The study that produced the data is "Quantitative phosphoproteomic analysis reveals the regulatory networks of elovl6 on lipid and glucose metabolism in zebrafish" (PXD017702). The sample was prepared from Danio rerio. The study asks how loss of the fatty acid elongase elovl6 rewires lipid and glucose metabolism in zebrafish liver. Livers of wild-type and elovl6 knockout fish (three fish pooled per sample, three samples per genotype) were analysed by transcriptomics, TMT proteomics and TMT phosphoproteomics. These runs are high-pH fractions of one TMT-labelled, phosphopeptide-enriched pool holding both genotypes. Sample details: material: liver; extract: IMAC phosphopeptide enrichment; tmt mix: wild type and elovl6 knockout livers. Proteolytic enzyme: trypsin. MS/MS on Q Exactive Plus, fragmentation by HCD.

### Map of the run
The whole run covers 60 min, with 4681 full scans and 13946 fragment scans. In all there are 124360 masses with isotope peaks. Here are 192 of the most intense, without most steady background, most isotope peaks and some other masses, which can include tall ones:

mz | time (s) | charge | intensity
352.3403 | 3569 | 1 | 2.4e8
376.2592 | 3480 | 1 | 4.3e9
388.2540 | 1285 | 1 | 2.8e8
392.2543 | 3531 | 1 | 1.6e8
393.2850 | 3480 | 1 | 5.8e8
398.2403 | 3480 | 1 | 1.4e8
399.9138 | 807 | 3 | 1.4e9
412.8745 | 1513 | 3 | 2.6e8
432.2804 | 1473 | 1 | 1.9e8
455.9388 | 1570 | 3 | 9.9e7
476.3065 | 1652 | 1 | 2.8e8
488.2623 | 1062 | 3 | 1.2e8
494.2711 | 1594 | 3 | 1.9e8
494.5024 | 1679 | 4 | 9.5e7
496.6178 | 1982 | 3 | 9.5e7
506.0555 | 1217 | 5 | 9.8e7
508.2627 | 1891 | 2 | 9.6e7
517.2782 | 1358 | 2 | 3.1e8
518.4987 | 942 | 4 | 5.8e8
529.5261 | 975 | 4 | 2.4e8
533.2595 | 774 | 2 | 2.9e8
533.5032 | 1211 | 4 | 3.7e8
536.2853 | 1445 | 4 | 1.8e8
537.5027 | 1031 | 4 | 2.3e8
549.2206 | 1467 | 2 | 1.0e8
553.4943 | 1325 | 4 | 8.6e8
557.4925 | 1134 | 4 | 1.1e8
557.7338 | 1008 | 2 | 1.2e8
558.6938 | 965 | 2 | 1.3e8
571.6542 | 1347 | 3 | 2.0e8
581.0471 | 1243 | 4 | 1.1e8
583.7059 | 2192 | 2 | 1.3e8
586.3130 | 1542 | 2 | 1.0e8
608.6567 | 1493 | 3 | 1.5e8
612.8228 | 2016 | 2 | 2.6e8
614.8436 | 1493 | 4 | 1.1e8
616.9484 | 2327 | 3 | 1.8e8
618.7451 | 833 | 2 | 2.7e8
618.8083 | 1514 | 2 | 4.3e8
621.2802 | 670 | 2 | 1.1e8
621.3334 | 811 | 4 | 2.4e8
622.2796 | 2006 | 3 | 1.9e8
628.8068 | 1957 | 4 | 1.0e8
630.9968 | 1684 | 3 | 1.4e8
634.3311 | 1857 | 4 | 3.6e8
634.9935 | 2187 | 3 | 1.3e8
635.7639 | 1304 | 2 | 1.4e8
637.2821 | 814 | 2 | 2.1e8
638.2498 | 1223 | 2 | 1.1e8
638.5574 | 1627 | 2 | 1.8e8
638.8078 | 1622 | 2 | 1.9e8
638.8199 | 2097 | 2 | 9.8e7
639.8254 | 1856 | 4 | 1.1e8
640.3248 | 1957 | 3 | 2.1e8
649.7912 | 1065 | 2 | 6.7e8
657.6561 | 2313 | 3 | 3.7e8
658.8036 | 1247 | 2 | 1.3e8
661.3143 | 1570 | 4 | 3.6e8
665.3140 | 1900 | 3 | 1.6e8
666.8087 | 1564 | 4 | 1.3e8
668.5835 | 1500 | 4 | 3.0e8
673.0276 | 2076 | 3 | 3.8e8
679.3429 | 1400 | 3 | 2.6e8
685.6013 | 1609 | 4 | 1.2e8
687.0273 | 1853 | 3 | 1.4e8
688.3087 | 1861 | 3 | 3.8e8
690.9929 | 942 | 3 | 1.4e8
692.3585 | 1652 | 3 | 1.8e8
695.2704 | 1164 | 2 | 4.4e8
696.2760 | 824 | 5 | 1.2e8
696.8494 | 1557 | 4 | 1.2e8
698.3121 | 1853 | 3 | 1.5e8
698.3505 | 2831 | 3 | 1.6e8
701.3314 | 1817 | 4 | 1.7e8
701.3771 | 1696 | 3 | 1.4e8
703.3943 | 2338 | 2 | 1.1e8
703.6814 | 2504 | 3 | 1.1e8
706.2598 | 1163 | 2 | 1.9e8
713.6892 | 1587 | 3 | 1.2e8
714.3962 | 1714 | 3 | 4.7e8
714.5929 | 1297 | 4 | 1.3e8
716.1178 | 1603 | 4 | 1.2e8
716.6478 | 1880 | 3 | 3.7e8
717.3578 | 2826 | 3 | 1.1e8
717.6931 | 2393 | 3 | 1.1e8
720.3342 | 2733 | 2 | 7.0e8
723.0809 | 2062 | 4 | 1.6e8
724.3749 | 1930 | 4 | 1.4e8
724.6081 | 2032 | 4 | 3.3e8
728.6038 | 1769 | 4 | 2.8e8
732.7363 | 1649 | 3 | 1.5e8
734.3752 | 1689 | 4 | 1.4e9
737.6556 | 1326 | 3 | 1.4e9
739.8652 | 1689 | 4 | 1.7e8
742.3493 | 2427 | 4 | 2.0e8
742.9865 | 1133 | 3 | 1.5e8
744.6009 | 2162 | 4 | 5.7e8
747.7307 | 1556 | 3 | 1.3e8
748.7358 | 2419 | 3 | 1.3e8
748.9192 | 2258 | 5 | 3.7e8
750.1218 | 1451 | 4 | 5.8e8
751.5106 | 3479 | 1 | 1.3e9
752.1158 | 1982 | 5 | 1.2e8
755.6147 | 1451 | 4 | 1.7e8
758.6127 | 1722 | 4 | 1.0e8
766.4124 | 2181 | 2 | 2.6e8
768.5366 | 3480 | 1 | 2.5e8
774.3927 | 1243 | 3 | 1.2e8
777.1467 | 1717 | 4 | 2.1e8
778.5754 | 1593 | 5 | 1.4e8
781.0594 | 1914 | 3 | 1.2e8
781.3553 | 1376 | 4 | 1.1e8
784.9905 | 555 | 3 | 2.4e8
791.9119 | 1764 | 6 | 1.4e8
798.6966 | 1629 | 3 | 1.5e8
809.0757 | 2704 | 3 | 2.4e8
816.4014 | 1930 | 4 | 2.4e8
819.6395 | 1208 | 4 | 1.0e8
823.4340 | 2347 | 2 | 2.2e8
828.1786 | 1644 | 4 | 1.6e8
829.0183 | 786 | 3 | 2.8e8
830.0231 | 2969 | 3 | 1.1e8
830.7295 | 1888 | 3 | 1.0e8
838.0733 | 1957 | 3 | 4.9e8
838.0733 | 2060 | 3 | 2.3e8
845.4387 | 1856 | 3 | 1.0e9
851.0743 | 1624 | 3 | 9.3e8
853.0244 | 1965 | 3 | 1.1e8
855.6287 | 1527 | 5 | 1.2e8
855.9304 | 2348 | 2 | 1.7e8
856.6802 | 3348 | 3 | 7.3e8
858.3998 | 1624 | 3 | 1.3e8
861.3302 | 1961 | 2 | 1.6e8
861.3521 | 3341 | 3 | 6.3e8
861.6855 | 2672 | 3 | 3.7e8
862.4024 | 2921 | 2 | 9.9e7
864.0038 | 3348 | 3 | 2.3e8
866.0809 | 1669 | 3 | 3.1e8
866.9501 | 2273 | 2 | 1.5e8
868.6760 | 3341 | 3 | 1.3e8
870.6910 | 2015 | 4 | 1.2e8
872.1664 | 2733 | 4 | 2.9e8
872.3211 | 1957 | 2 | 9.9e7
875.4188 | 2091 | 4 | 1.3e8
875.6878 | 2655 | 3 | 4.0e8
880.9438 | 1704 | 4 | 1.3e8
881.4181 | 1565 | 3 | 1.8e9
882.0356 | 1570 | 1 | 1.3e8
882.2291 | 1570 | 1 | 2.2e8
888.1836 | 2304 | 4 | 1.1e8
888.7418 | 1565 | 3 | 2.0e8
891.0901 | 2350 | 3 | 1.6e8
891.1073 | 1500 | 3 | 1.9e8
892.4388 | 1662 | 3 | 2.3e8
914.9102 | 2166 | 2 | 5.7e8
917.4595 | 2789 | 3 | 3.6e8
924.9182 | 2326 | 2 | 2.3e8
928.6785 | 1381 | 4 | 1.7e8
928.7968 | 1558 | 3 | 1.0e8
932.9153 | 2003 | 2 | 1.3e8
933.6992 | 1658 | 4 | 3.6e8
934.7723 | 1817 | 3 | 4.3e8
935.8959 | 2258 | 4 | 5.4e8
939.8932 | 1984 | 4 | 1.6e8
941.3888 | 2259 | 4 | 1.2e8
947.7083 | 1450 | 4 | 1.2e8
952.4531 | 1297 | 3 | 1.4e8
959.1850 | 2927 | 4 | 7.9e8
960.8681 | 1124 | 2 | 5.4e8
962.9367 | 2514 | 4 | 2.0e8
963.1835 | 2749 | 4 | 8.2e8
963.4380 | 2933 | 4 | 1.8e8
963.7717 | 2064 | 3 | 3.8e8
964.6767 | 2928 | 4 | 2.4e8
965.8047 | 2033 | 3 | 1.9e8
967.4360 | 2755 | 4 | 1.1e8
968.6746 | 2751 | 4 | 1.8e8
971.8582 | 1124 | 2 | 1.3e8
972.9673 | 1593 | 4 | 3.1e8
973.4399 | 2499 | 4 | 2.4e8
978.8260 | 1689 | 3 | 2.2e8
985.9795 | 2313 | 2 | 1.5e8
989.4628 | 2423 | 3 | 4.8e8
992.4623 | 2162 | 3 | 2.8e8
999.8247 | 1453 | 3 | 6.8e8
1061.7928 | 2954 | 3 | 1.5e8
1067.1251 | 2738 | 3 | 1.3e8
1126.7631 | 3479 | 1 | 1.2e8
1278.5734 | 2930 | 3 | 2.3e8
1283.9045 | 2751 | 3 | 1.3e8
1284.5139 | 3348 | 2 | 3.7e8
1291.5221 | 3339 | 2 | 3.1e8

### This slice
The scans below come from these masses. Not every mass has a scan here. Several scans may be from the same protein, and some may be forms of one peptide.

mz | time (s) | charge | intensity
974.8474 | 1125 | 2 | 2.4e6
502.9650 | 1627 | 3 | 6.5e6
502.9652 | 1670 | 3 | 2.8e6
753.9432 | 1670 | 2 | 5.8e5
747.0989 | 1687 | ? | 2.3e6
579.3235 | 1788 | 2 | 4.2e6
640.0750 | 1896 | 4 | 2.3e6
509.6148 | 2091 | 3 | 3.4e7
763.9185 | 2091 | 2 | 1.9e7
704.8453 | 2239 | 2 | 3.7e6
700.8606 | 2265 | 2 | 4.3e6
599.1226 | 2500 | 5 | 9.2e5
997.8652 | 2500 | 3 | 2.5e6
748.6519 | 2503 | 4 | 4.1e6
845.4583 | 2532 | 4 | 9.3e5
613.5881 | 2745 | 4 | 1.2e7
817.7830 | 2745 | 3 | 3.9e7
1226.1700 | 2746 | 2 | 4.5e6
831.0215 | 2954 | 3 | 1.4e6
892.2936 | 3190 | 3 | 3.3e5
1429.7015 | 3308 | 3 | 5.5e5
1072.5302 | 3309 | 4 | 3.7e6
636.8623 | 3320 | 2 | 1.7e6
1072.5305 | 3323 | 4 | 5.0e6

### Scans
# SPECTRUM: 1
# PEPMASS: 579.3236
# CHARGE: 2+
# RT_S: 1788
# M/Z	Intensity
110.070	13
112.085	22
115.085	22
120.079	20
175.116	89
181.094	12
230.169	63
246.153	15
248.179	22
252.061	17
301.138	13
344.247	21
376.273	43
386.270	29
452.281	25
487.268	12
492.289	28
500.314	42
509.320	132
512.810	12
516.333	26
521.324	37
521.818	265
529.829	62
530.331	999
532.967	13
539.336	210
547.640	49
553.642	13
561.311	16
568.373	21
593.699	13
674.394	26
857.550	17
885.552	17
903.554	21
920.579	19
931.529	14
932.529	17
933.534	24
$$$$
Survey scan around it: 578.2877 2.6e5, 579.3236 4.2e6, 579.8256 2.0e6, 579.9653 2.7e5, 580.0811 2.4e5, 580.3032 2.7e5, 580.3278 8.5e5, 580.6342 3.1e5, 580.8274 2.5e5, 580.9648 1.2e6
Assignment: [TMT6plex]-RLS[Phospho]VFAR
Match probability: 80%
Protein: mRNA decay activator protein ZFP36 (zgc:162730, A5D6V0), if the peptide is right
Identified fragments: 120.079 imm(F), 175.116 y1, 230.169 tag ion, 246.153 y2, 386.270 b1, 492.289 y4, 530.331 parent-H3PO4^2, 561.311 y5-H3PO4, 568.373 b3-H3PO4, 674.394 y6-H3PO4, 885.552 b6-H3PO4

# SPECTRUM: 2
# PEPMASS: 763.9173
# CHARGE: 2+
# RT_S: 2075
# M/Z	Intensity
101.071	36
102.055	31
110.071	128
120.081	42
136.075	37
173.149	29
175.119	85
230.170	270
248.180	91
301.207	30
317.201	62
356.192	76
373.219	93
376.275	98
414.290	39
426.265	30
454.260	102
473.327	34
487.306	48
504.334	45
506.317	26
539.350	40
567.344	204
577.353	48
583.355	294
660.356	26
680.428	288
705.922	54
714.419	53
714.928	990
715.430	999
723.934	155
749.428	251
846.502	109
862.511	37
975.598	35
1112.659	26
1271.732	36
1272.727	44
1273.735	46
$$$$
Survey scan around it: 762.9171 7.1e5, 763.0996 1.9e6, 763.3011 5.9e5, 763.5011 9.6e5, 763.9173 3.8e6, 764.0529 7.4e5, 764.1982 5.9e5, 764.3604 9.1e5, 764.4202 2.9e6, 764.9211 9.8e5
Assignment: [TMT6plex]-SHLIPS[Phospho]PLPTR
Match probability: 99%
Protein: Calcium-regulated heat-stable protein 1 (carhsp1, A0A8M1PFD0)
Identified fragments: 110.071 imm(H), 175.119 y1, 230.170 tag ion, 317.201 b1, 356.192 y3-NH3, 373.219 y3, 426.265 a2, 454.260 b2, 539.350 a3, 567.344 b3, 577.353 b9-H3PO4^2, 583.355 y5, 680.428 b4, 714.928 parent-H3PO4^2, 715.430 parent-H3PO4^2 isotope, 749.428 y7-H3PO4, 846.502 b6-H3PO4, 862.511 y8-H3PO4, 975.598 y9-H3PO4, 1112.659 y10-H3PO4

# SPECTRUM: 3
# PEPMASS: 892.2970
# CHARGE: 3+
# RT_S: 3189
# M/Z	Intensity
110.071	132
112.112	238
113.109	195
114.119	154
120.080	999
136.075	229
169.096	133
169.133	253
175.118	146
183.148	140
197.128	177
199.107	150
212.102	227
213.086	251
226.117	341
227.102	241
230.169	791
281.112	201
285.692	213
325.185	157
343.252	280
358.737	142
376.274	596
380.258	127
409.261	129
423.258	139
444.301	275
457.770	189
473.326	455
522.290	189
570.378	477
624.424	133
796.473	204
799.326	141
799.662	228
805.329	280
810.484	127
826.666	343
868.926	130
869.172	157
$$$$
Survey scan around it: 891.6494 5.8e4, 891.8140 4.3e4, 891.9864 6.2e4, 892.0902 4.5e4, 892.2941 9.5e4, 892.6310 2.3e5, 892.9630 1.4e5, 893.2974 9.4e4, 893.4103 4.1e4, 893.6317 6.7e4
Assignment: no peptide assigned

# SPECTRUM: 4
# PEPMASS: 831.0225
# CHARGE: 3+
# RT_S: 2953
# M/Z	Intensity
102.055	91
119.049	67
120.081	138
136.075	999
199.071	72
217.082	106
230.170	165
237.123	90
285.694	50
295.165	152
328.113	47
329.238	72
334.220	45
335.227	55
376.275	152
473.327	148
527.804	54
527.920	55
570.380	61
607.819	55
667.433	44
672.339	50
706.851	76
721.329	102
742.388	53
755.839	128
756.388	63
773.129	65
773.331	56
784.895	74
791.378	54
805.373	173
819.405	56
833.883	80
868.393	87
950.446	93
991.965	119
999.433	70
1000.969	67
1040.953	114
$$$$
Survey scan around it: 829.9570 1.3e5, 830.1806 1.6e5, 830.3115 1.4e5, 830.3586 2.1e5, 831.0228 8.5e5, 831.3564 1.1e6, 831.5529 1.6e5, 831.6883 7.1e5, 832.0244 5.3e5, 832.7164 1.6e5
Assignment: [TMT6plex]-VLC[Carbamidomethyl]LRNS[Phospho]C[Carbamidomethyl]ES[Phospho]VGSEDTYL
Match probability: 99%
Protein: Uncharacterized protein tbc1d10aa isoform X1 (tbc1d10aa, A0A8M3BBZ7)
Identified fragments: 102.055 imm(E), 136.075 imm(Y), 199.071 int SE-H2O, 217.082 int SE, 230.170 tag ion, 295.165 y2, 329.238 b1, 527.804 b7-H3PO4^2, 607.819 b8-H3PO4^2, 672.339 b9-H3PO4^2, 721.329 b9^2, 755.839 b10-H3PO4^2, 805.373 b11-H3PO4^2, 833.883 b12-H3PO4^2, 999.433 b15-H3PO4^2

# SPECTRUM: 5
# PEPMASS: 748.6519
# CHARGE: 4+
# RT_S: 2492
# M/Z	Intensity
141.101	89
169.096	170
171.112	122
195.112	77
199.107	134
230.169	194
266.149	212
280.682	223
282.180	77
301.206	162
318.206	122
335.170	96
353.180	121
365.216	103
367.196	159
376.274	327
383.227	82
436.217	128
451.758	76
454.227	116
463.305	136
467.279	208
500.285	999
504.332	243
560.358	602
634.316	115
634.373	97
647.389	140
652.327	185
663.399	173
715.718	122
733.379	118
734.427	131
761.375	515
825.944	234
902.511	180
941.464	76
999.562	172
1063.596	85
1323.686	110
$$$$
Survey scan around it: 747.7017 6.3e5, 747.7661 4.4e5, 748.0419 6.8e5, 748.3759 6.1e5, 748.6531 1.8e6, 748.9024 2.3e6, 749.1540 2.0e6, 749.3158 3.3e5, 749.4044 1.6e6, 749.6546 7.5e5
Assignment: [TMT6plex]-APS[Phospho]PVPTPALTPPASTPTPPASSPSK[TMT6plex]
Match probability: 90%
Protein: Capping protein, Arp2/3 and myosin-I linker protein 2 isoform X1 (carmil2, A0AC58HU45)
Identified fragments: 141.101 int PA-CO, 169.096 int PA, 171.112 int PT-CO, 195.112 int PP, 199.107 int PT, 230.169 tag ion, 266.149 int PPA, 280.682 y3^2, 282.180 int PAL, 301.206 b1, 353.180 int PPAS, 367.196 int PTPA, 376.274 y1, 383.227 int TPAL, 451.758 y7^2, 454.227 int PPAST, 463.305 y2, 467.279 b3-H3PO4, 500.285 y8^2, 560.358 y3, 647.389 y4, 663.399 b5-H3PO4, 733.379 a5, 734.427 y5, 761.375 b5, 825.944 y15^2, 902.511 y7, 941.464 b7-H2O, 999.562 y8, 1323.686 b11-H2O

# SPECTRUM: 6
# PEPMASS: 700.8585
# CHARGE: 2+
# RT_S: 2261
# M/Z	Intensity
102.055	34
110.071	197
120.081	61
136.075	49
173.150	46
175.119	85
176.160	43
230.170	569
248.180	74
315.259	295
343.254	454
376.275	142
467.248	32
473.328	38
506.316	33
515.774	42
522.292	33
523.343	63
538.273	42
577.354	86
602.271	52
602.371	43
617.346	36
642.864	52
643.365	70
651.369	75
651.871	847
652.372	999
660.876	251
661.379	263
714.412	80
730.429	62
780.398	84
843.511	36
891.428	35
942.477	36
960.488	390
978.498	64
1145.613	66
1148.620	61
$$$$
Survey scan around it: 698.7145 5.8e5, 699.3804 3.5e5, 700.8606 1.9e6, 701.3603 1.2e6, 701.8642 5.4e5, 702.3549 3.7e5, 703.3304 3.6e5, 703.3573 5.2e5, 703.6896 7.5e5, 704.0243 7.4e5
Assignment: [TMT6plex]-IPT[Phospho]FQSSVGR
Match probability: 85%
Protein: 5'-3' exonuclease PLD3 isoform X1 (pld7, E9QJQ5)
Identified fragments: 120.081 imm(F), 175.119 y1, 230.170 tag ion, 315.259 a1, 343.254 b1, 523.343 b3-H3PO4, 651.871 parent-H3PO4^2, 652.372 parent-H3PO4^2 isotope, 780.398 y7, 960.488 y9-H3PO4

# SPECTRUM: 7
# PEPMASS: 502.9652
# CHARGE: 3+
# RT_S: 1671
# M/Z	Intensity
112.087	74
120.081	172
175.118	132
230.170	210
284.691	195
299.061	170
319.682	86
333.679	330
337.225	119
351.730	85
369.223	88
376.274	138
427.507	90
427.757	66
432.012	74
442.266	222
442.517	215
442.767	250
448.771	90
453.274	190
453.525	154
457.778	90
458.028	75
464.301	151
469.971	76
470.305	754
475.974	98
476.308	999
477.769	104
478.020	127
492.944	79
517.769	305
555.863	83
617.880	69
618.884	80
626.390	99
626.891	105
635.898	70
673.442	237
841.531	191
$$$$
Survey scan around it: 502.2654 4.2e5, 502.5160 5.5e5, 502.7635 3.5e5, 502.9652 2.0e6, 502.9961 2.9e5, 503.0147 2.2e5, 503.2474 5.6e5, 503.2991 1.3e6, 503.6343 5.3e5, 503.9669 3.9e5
Assignment: [TMT6plex]-S[Phospho]IRPAPSIK[TMT6plex]
Match probability: 98%
Protein: Capping protein, Arp2/3 and myosin-I linker protein 2 isoform X1 (carmil2, A0AC58HU45)
Identified fragments: 112.087 imm(R-NH3), 230.170 tag ion, 284.691 b3-H3PO4^2, 333.679 b3^2, 337.225 y4^2, 376.274 y1, 470.305 parent-H3PO4^3, 555.863 y8^2, 673.442 y4, 841.531 y6

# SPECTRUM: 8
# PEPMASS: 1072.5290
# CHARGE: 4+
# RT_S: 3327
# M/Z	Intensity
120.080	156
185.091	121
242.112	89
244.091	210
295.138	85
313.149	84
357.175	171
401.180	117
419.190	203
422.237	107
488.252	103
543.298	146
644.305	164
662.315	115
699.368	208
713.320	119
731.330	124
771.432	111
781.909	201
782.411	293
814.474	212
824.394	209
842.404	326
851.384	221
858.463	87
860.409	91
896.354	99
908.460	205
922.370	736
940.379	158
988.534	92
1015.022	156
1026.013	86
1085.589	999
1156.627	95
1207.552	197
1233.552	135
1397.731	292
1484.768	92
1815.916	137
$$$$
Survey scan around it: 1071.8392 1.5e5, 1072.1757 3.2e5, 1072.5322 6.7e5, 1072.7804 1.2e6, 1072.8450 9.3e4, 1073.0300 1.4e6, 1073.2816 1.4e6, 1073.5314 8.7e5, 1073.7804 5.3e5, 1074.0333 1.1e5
Assignment: [TMT6plex]-EESS[Phospho]PTPPVQDAQDIQDLLVPSFSPGSAPSSPVQTLTR
Match probability: 45%
Alternatives: [TMT6plex]-EESSPT[Phospho]PPVQDAQDIQDLLVPSFSPGSAPSSPVQTLTR 25%; [TMT6plex]-EES[Phospho]SPTPPVQDAQDIQDLLVPSFSPGSAPSSPVQTLTR 15%
Protein: Caveolae-associated protein 2a isoform X1 (cavin2a, A0AC58GDR8)
Identified fragments (first sequence): 120.080 imm(F), 185.091 int PS, 242.112 int SPG, 244.091 int QD, 313.149 int PGSA, 357.175 int QDI, 419.190 int PSFS, 422.237 int PPVQ, 488.252 b2, 543.298 y10^2, 644.305 b4-H3PO4, 699.368 y14^2, 814.474 y7, 842.404 b6-H3PO4, 908.460 y18^2, 922.370 b6-H2O, 940.379 b6, 988.534 y9, 1085.589 y10, 1156.627 y11, 1233.552 b9, 1397.731 y14, 1484.768 y15, 1815.916 y18

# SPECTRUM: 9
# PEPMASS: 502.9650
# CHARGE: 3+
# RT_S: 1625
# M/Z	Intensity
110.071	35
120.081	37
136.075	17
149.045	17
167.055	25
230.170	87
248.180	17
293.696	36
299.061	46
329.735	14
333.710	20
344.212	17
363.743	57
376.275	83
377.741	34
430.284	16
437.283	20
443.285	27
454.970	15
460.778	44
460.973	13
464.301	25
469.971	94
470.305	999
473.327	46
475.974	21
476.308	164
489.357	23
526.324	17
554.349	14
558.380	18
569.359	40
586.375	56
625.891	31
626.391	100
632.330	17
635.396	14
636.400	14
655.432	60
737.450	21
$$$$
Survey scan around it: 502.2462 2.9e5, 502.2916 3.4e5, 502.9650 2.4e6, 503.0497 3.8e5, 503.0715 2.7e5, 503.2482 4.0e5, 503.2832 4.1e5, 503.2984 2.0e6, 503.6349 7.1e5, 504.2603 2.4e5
Assignment: [TMT6plex]-SIRPAPS[Phospho]IK[TMT6plex]
Match probability: 99%
Protein: Capping protein, Arp2/3 and myosin-I linker protein 2 isoform X1 (carmil2, A0AC58HU45)
Identified fragments: 230.170 tag ion, 293.696 b3^2, 333.710 b4-NH3^2, 376.275 y1, 377.741 b5^2, 430.284 b2, 460.778 b7-H3PO4^2, 470.305 parent-H3PO4^3, 489.357 y2, 558.380 y3-H3PO4, 569.359 b3-NH3, 655.432 y4-H3PO4, 737.450 b5-NH3

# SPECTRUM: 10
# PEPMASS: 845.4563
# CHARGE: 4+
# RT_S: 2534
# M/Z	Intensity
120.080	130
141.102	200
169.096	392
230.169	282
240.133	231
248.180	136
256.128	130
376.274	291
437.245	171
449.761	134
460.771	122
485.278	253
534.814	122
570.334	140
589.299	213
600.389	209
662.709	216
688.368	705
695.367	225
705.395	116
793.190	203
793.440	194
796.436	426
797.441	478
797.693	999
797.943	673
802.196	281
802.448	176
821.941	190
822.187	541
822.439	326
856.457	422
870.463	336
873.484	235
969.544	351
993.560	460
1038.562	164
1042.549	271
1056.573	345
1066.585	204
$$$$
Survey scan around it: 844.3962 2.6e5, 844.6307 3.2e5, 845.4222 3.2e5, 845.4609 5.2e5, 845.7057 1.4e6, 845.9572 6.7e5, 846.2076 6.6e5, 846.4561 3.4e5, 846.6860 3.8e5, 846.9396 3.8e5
Assignment: [TMT6plex]-TEEVPALSPAAPPTK[TMT6plex]TPS[Phospho]PVPVVSPSER
Match probability: 65%
Alternatives: [TMT6plex]-TEEVPALSPAAPPTK[TMT6plex]T[Phospho]PSPVPVVSPSER 20%
Protein: Capping protein, Arp2/3 and myosin-I linker protein 2 isoform X1 (carmil2, A0AC58HU45), if the peptide is right
Identified fragments (first sequence): 230.169 tag ion, 240.133 int PAA, 256.128 int SPA, 589.299 b3, 688.368 b4, 695.367 y17^3, 856.457 b6, 870.463 y8, 969.544 b7, 993.560 y17-H3PO4^2, 1038.562 b8-H2O, 1042.549 y17^2, 1056.573 b8, 1066.585 y10

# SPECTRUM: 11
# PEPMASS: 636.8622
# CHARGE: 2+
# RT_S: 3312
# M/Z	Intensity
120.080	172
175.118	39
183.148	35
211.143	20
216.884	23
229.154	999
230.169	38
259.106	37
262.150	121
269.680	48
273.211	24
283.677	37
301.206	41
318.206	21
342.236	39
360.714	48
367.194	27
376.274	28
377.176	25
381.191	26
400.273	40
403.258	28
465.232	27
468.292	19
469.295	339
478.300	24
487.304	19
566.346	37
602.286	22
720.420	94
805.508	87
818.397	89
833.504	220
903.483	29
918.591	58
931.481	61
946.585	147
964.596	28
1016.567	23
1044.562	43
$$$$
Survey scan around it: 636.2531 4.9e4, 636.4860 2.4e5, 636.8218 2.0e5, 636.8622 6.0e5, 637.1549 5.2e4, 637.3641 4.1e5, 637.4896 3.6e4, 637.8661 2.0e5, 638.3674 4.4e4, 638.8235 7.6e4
Assignment: no reliable match

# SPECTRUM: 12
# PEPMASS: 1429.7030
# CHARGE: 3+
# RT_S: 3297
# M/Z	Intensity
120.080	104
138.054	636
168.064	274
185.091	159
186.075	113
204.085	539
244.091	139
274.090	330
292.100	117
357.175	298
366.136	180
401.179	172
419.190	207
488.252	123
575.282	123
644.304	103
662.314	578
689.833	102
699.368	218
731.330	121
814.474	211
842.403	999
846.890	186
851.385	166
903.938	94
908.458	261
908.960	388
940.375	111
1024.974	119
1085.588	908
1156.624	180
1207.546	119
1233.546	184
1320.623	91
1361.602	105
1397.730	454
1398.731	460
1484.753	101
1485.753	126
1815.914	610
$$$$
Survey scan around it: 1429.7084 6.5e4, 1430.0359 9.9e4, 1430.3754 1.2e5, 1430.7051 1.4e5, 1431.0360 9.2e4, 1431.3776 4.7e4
Assignment: [TMT6plex]-EESSPT[Phospho]PPVQDAQDIQDLLVPSFSPGSAPSSPVQTLTR
Match probability: 85%
Protein: Caveolae-associated protein 2a isoform X1 (cavin2a, A0AC58GDR8)
Identified fragments: 120.080 imm(F), 185.091 int SP, 244.091 int QD, 357.175 int QDI, 419.190 int PSFS, 488.252 b2, 575.282 b3, 644.304 b4-H2O, 662.314 b4, 699.368 y14^2, 814.474 y7, 842.403 b6-H3PO4, 908.458 y18^2, 908.960 y18^2 isotope, 940.375 b6, 1085.588 y10, 1156.624 y11, 1233.546 b9, 1361.602 b10, 1397.730 y14, 1398.731 y14 isotope, 1484.753 y15, 1485.753 y15 isotope, 1815.914 y18

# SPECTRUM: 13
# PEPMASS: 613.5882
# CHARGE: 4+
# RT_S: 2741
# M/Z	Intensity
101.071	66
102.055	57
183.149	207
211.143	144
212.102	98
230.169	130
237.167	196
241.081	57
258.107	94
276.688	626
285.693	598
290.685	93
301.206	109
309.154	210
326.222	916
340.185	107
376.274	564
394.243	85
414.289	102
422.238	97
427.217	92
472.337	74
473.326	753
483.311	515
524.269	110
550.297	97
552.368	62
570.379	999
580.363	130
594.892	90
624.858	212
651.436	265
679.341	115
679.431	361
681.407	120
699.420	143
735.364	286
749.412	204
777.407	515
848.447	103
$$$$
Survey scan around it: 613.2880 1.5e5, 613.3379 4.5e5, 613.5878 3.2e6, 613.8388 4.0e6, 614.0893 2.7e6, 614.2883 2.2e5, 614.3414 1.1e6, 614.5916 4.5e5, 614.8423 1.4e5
Assignment: [TMT6plex]-ALS[Phospho]PVPLESPPNIQEPPK[TMT6plex]
Match probability: 99%
Protein: Ras GTPase-activating protein-binding protein 2 isoform X1 (g3bp2a, A0AC58J3I1)
Identified fragments: 101.071 imm(Q), 102.055 imm(E), 183.149 int PL-CO, 211.143 int PL, 212.102 int PN, 230.169 tag ion, 237.167 y2^2, 258.107 int QE, 285.693 y3^2, 301.206 b1, 309.154 int PPN, 340.185 int PLE, 376.274 y1, 414.289 b2, 422.238 int PPNI, 427.217 int PLES, 473.326 y2, 483.311 b3-H3PO4, 524.269 int PLESP, 550.297 int PPNIQ, 552.368 y3-H2O, 570.379 y3, 580.363 b4-H3PO4, 624.858 y9^2, 679.341 int PPNIQE, 679.431 b5-H3PO4, 681.407 y4-H2O, 699.420 y4, 749.412 a5, 777.407 b5

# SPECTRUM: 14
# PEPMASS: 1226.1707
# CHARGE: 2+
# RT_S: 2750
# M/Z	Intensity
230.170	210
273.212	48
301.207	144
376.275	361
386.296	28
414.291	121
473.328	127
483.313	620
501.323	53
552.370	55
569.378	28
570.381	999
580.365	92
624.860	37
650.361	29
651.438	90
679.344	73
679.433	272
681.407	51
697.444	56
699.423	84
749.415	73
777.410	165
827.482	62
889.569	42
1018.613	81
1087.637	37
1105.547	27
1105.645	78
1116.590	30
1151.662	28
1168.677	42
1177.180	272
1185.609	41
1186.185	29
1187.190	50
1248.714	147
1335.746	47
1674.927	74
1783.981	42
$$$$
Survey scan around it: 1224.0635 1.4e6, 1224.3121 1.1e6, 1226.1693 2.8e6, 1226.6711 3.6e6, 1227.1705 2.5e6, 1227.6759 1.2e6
Same neutral mass as scan 13, at another charge and at about the same time. Recurring here: scan 13's b1, b2, b5, y1, y2, y3, y4 and y9^2.
Assignment: [TMT6plex]-ALS[Phospho]PVPLESPPNIQEPPK[TMT6plex]
Match probability: 99%
Protein: Ras GTPase-activating protein-binding protein 2 isoform X1 (g3bp2a, A0AC58J3I1)
Identified fragments: 230.170 tag ion, 273.212 a1, 301.207 b1, 376.275 y1, 386.296 a2, 414.291 b2, 473.328 y2, 483.313 b3-H3PO4, 552.370 y3-H2O, 570.381 y3, 580.365 b4-H3PO4, 624.860 y9^2, 679.344 int PPNIQE, 679.433 b5-H3PO4, 681.407 y4-H2O, 699.423 y4, 749.415 a5, 777.410 b5, 827.482 y5, 889.569 b7-H3PO4, 1018.613 b8-H3PO4, 1105.645 b9-H3PO4, 1116.590 b8, 1151.662 y8, 1177.180 parent-H3PO4^2, 1185.609 b9-H2O, 1248.714 y9, 1335.746 y10, 1674.927 y13, 1783.981 b15-H3PO4

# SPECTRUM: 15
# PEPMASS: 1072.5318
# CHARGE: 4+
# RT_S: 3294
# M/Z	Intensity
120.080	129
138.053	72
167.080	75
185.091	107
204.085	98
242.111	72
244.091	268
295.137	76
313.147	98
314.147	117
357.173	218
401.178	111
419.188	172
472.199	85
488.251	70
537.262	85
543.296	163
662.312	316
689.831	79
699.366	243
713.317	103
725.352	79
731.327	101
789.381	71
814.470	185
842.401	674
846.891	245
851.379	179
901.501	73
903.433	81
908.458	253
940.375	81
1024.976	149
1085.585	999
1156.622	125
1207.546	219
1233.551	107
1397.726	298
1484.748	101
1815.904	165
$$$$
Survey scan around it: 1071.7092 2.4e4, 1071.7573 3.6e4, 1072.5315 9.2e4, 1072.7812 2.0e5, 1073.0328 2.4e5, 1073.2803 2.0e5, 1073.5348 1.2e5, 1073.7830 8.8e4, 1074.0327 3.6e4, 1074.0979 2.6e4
Same neutral mass as scan 12, in a different charge state and at about the same time. Shared peaks include scan 12's y7, y10, y11, y14, y14^2, y15, y18 and y18^2.
Assignment: [TMT6plex]-EESSPT[Phospho]PPVQDAQDIQDLLVPSFSPGSAPSSPVQTLTR
Match probability: 80%
Alternatives: [TMT6plex]-EESS[Phospho]PTPPVQDAQDIQDLLVPSFSPGSAPSSPVQTLTR 5%
Protein: Caveolae-associated protein 2a isoform X1 (cavin2a, A0AC58GDR8)
Identified fragments (first sequence): 120.080 imm(F), 167.080 int SP-H2O, 185.091 int SP, 242.111 int SPG, 244.091 int QD, 313.147 int PGSA, 357.173 int QDI, 419.188 int PSFS, 472.199 int DIQD, 488.251 b2, 537.262 int PPVQD, 543.296 y10^2, 662.312 b4, 699.366 y14^2, 814.470 y7, 842.401 b6-H3PO4, 901.501 y8, 908.458 y18^2, 940.375 b6, 1085.585 y10, 1156.622 y11, 1233.551 b9, 1397.726 y14, 1484.748 y15, 1815.904 y18

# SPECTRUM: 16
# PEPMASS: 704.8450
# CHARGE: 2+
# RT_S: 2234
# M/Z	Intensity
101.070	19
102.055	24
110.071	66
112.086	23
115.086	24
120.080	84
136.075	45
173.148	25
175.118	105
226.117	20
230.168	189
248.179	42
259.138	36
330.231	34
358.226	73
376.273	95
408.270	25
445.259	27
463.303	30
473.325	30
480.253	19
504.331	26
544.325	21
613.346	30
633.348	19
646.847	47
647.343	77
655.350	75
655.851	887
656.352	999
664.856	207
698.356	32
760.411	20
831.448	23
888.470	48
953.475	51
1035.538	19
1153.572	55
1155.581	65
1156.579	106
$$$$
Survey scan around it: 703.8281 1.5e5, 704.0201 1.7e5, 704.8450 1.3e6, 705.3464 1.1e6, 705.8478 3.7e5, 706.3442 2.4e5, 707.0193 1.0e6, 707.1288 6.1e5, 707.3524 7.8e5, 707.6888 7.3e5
Assignment: [TMT6plex]-QSVS[Phospho]FAGFTR
Match probability: 99%
Protein: mRNA decay activator protein ZFP36 (zgc:162730, A5D6V0)
Identified fragments: 101.070 imm(Q), 112.086 imm(R-NH3), 120.080 imm(F), 175.118 y1, 230.168 tag ion, 259.138 y2-NH3, 330.231 a1, 358.226 b1, 445.259 b2, 480.253 y4, 544.325 b3, 613.346 b4-H3PO4, 655.851 parent-H3PO4^2, 656.352 parent-H3PO4^2 isotope, 698.356 y6, 760.411 b5-H3PO4, 831.448 b6-H3PO4, 888.470 b7-H3PO4, 953.475 y9-H3PO4, 1035.538 b8-H3PO4

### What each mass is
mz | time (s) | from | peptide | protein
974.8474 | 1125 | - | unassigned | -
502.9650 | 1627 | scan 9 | [TMT6plex]-SIRPAPS[Phospho]IK[TMT6plex] | carmil2
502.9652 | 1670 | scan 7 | [TMT6plex]-S[Phospho]IRPAPSIK[TMT6plex] | carmil2
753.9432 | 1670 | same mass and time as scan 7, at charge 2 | [TMT6plex]-S[Phospho]IRPAPSIK[TMT6plex] | carmil2
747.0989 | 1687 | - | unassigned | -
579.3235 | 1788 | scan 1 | [TMT6plex]-RLS[Phospho]VFAR (uncertain) | mRNA decay activator protein ZFP36 (A5D6V0), if the peptide is right
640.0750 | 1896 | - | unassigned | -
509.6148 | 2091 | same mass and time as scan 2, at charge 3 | [TMT6plex]-SHLIPS[Phospho]PLPTR | carhsp1
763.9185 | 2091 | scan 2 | [TMT6plex]-SHLIPS[Phospho]PLPTR | carhsp1
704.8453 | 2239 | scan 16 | [TMT6plex]-QSVS[Phospho]FAGFTR | mRNA decay activator protein ZFP36 (A5D6V0)
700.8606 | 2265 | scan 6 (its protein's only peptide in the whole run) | [TMT6plex]-IPT[Phospho]FQSSVGR | pld7 (rests on one peptide)
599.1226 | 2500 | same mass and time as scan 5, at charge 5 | [TMT6plex]-APS[Phospho]PVPTPALTPPASTPTPPASSPSK[TMT6plex] | carmil2
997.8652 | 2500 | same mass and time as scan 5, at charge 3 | [TMT6plex]-APS[Phospho]PVPTPALTPPASTPTPPASSPSK[TMT6plex] | carmil2
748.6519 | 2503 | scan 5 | [TMT6plex]-APS[Phospho]PVPTPALTPPASTPTPPASSPSK[TMT6plex] | carmil2
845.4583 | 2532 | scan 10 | [TMT6plex]-TEEVPALSPAAPPTK[TMT6plex]TPS[Phospho]PVPVVSPSER (uncertain) | carmil2, if the peptide is right
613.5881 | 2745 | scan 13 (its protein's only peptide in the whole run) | [TMT6plex]-ALS[Phospho]PVPLESPPNIQEPPK[TMT6plex] | g3bp2a (rests on one peptide)
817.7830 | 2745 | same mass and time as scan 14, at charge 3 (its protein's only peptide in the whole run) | [TMT6plex]-ALS[Phospho]PVPLESPPNIQEPPK[TMT6plex] | g3bp2a (rests on one peptide)
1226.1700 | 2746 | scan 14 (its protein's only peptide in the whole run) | [TMT6plex]-ALS[Phospho]PVPLESPPNIQEPPK[TMT6plex] | g3bp2a (rests on one peptide)
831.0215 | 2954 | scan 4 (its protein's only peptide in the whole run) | [TMT6plex]-VLC[Carbamidomethyl]LRNS[Phospho]C[Carbamidomethyl]ES[Phospho]VGSEDTYL | tbc1d10aa (rests on one peptide)
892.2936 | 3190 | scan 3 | unassigned | -
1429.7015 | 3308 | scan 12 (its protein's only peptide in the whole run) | [TMT6plex]-EESSPT[Phospho]PPVQDAQDIQDLLVPSFSPGSAPSSPVQTLTR | cavin2a (rests on one peptide)
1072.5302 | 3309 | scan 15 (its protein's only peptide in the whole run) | [TMT6plex]-EESSPT[Phospho]PPVQDAQDIQDLLVPSFSPGSAPSSPVQTLTR (site uncertain) | cavin2a (rests on one peptide)
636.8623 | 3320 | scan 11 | unassigned | -
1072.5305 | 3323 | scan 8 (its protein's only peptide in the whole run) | [TMT6plex]-EESS[Phospho]PTPPVQDAQDIQDLLVPSFSPGSAPSSPVQTLTR (site uncertain) | cavin2a (rests on one peptide)

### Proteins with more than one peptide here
- Scans 5, 7 and 9: 2 peptides of Capping protein, Arp2/3 and myosin-I linker protein 2 isoform X1 (carmil2, A0AC58HU45). These scans cover residues 914-922 and 1243-1268 of its 1678 residues. Scan 10 may belong here too.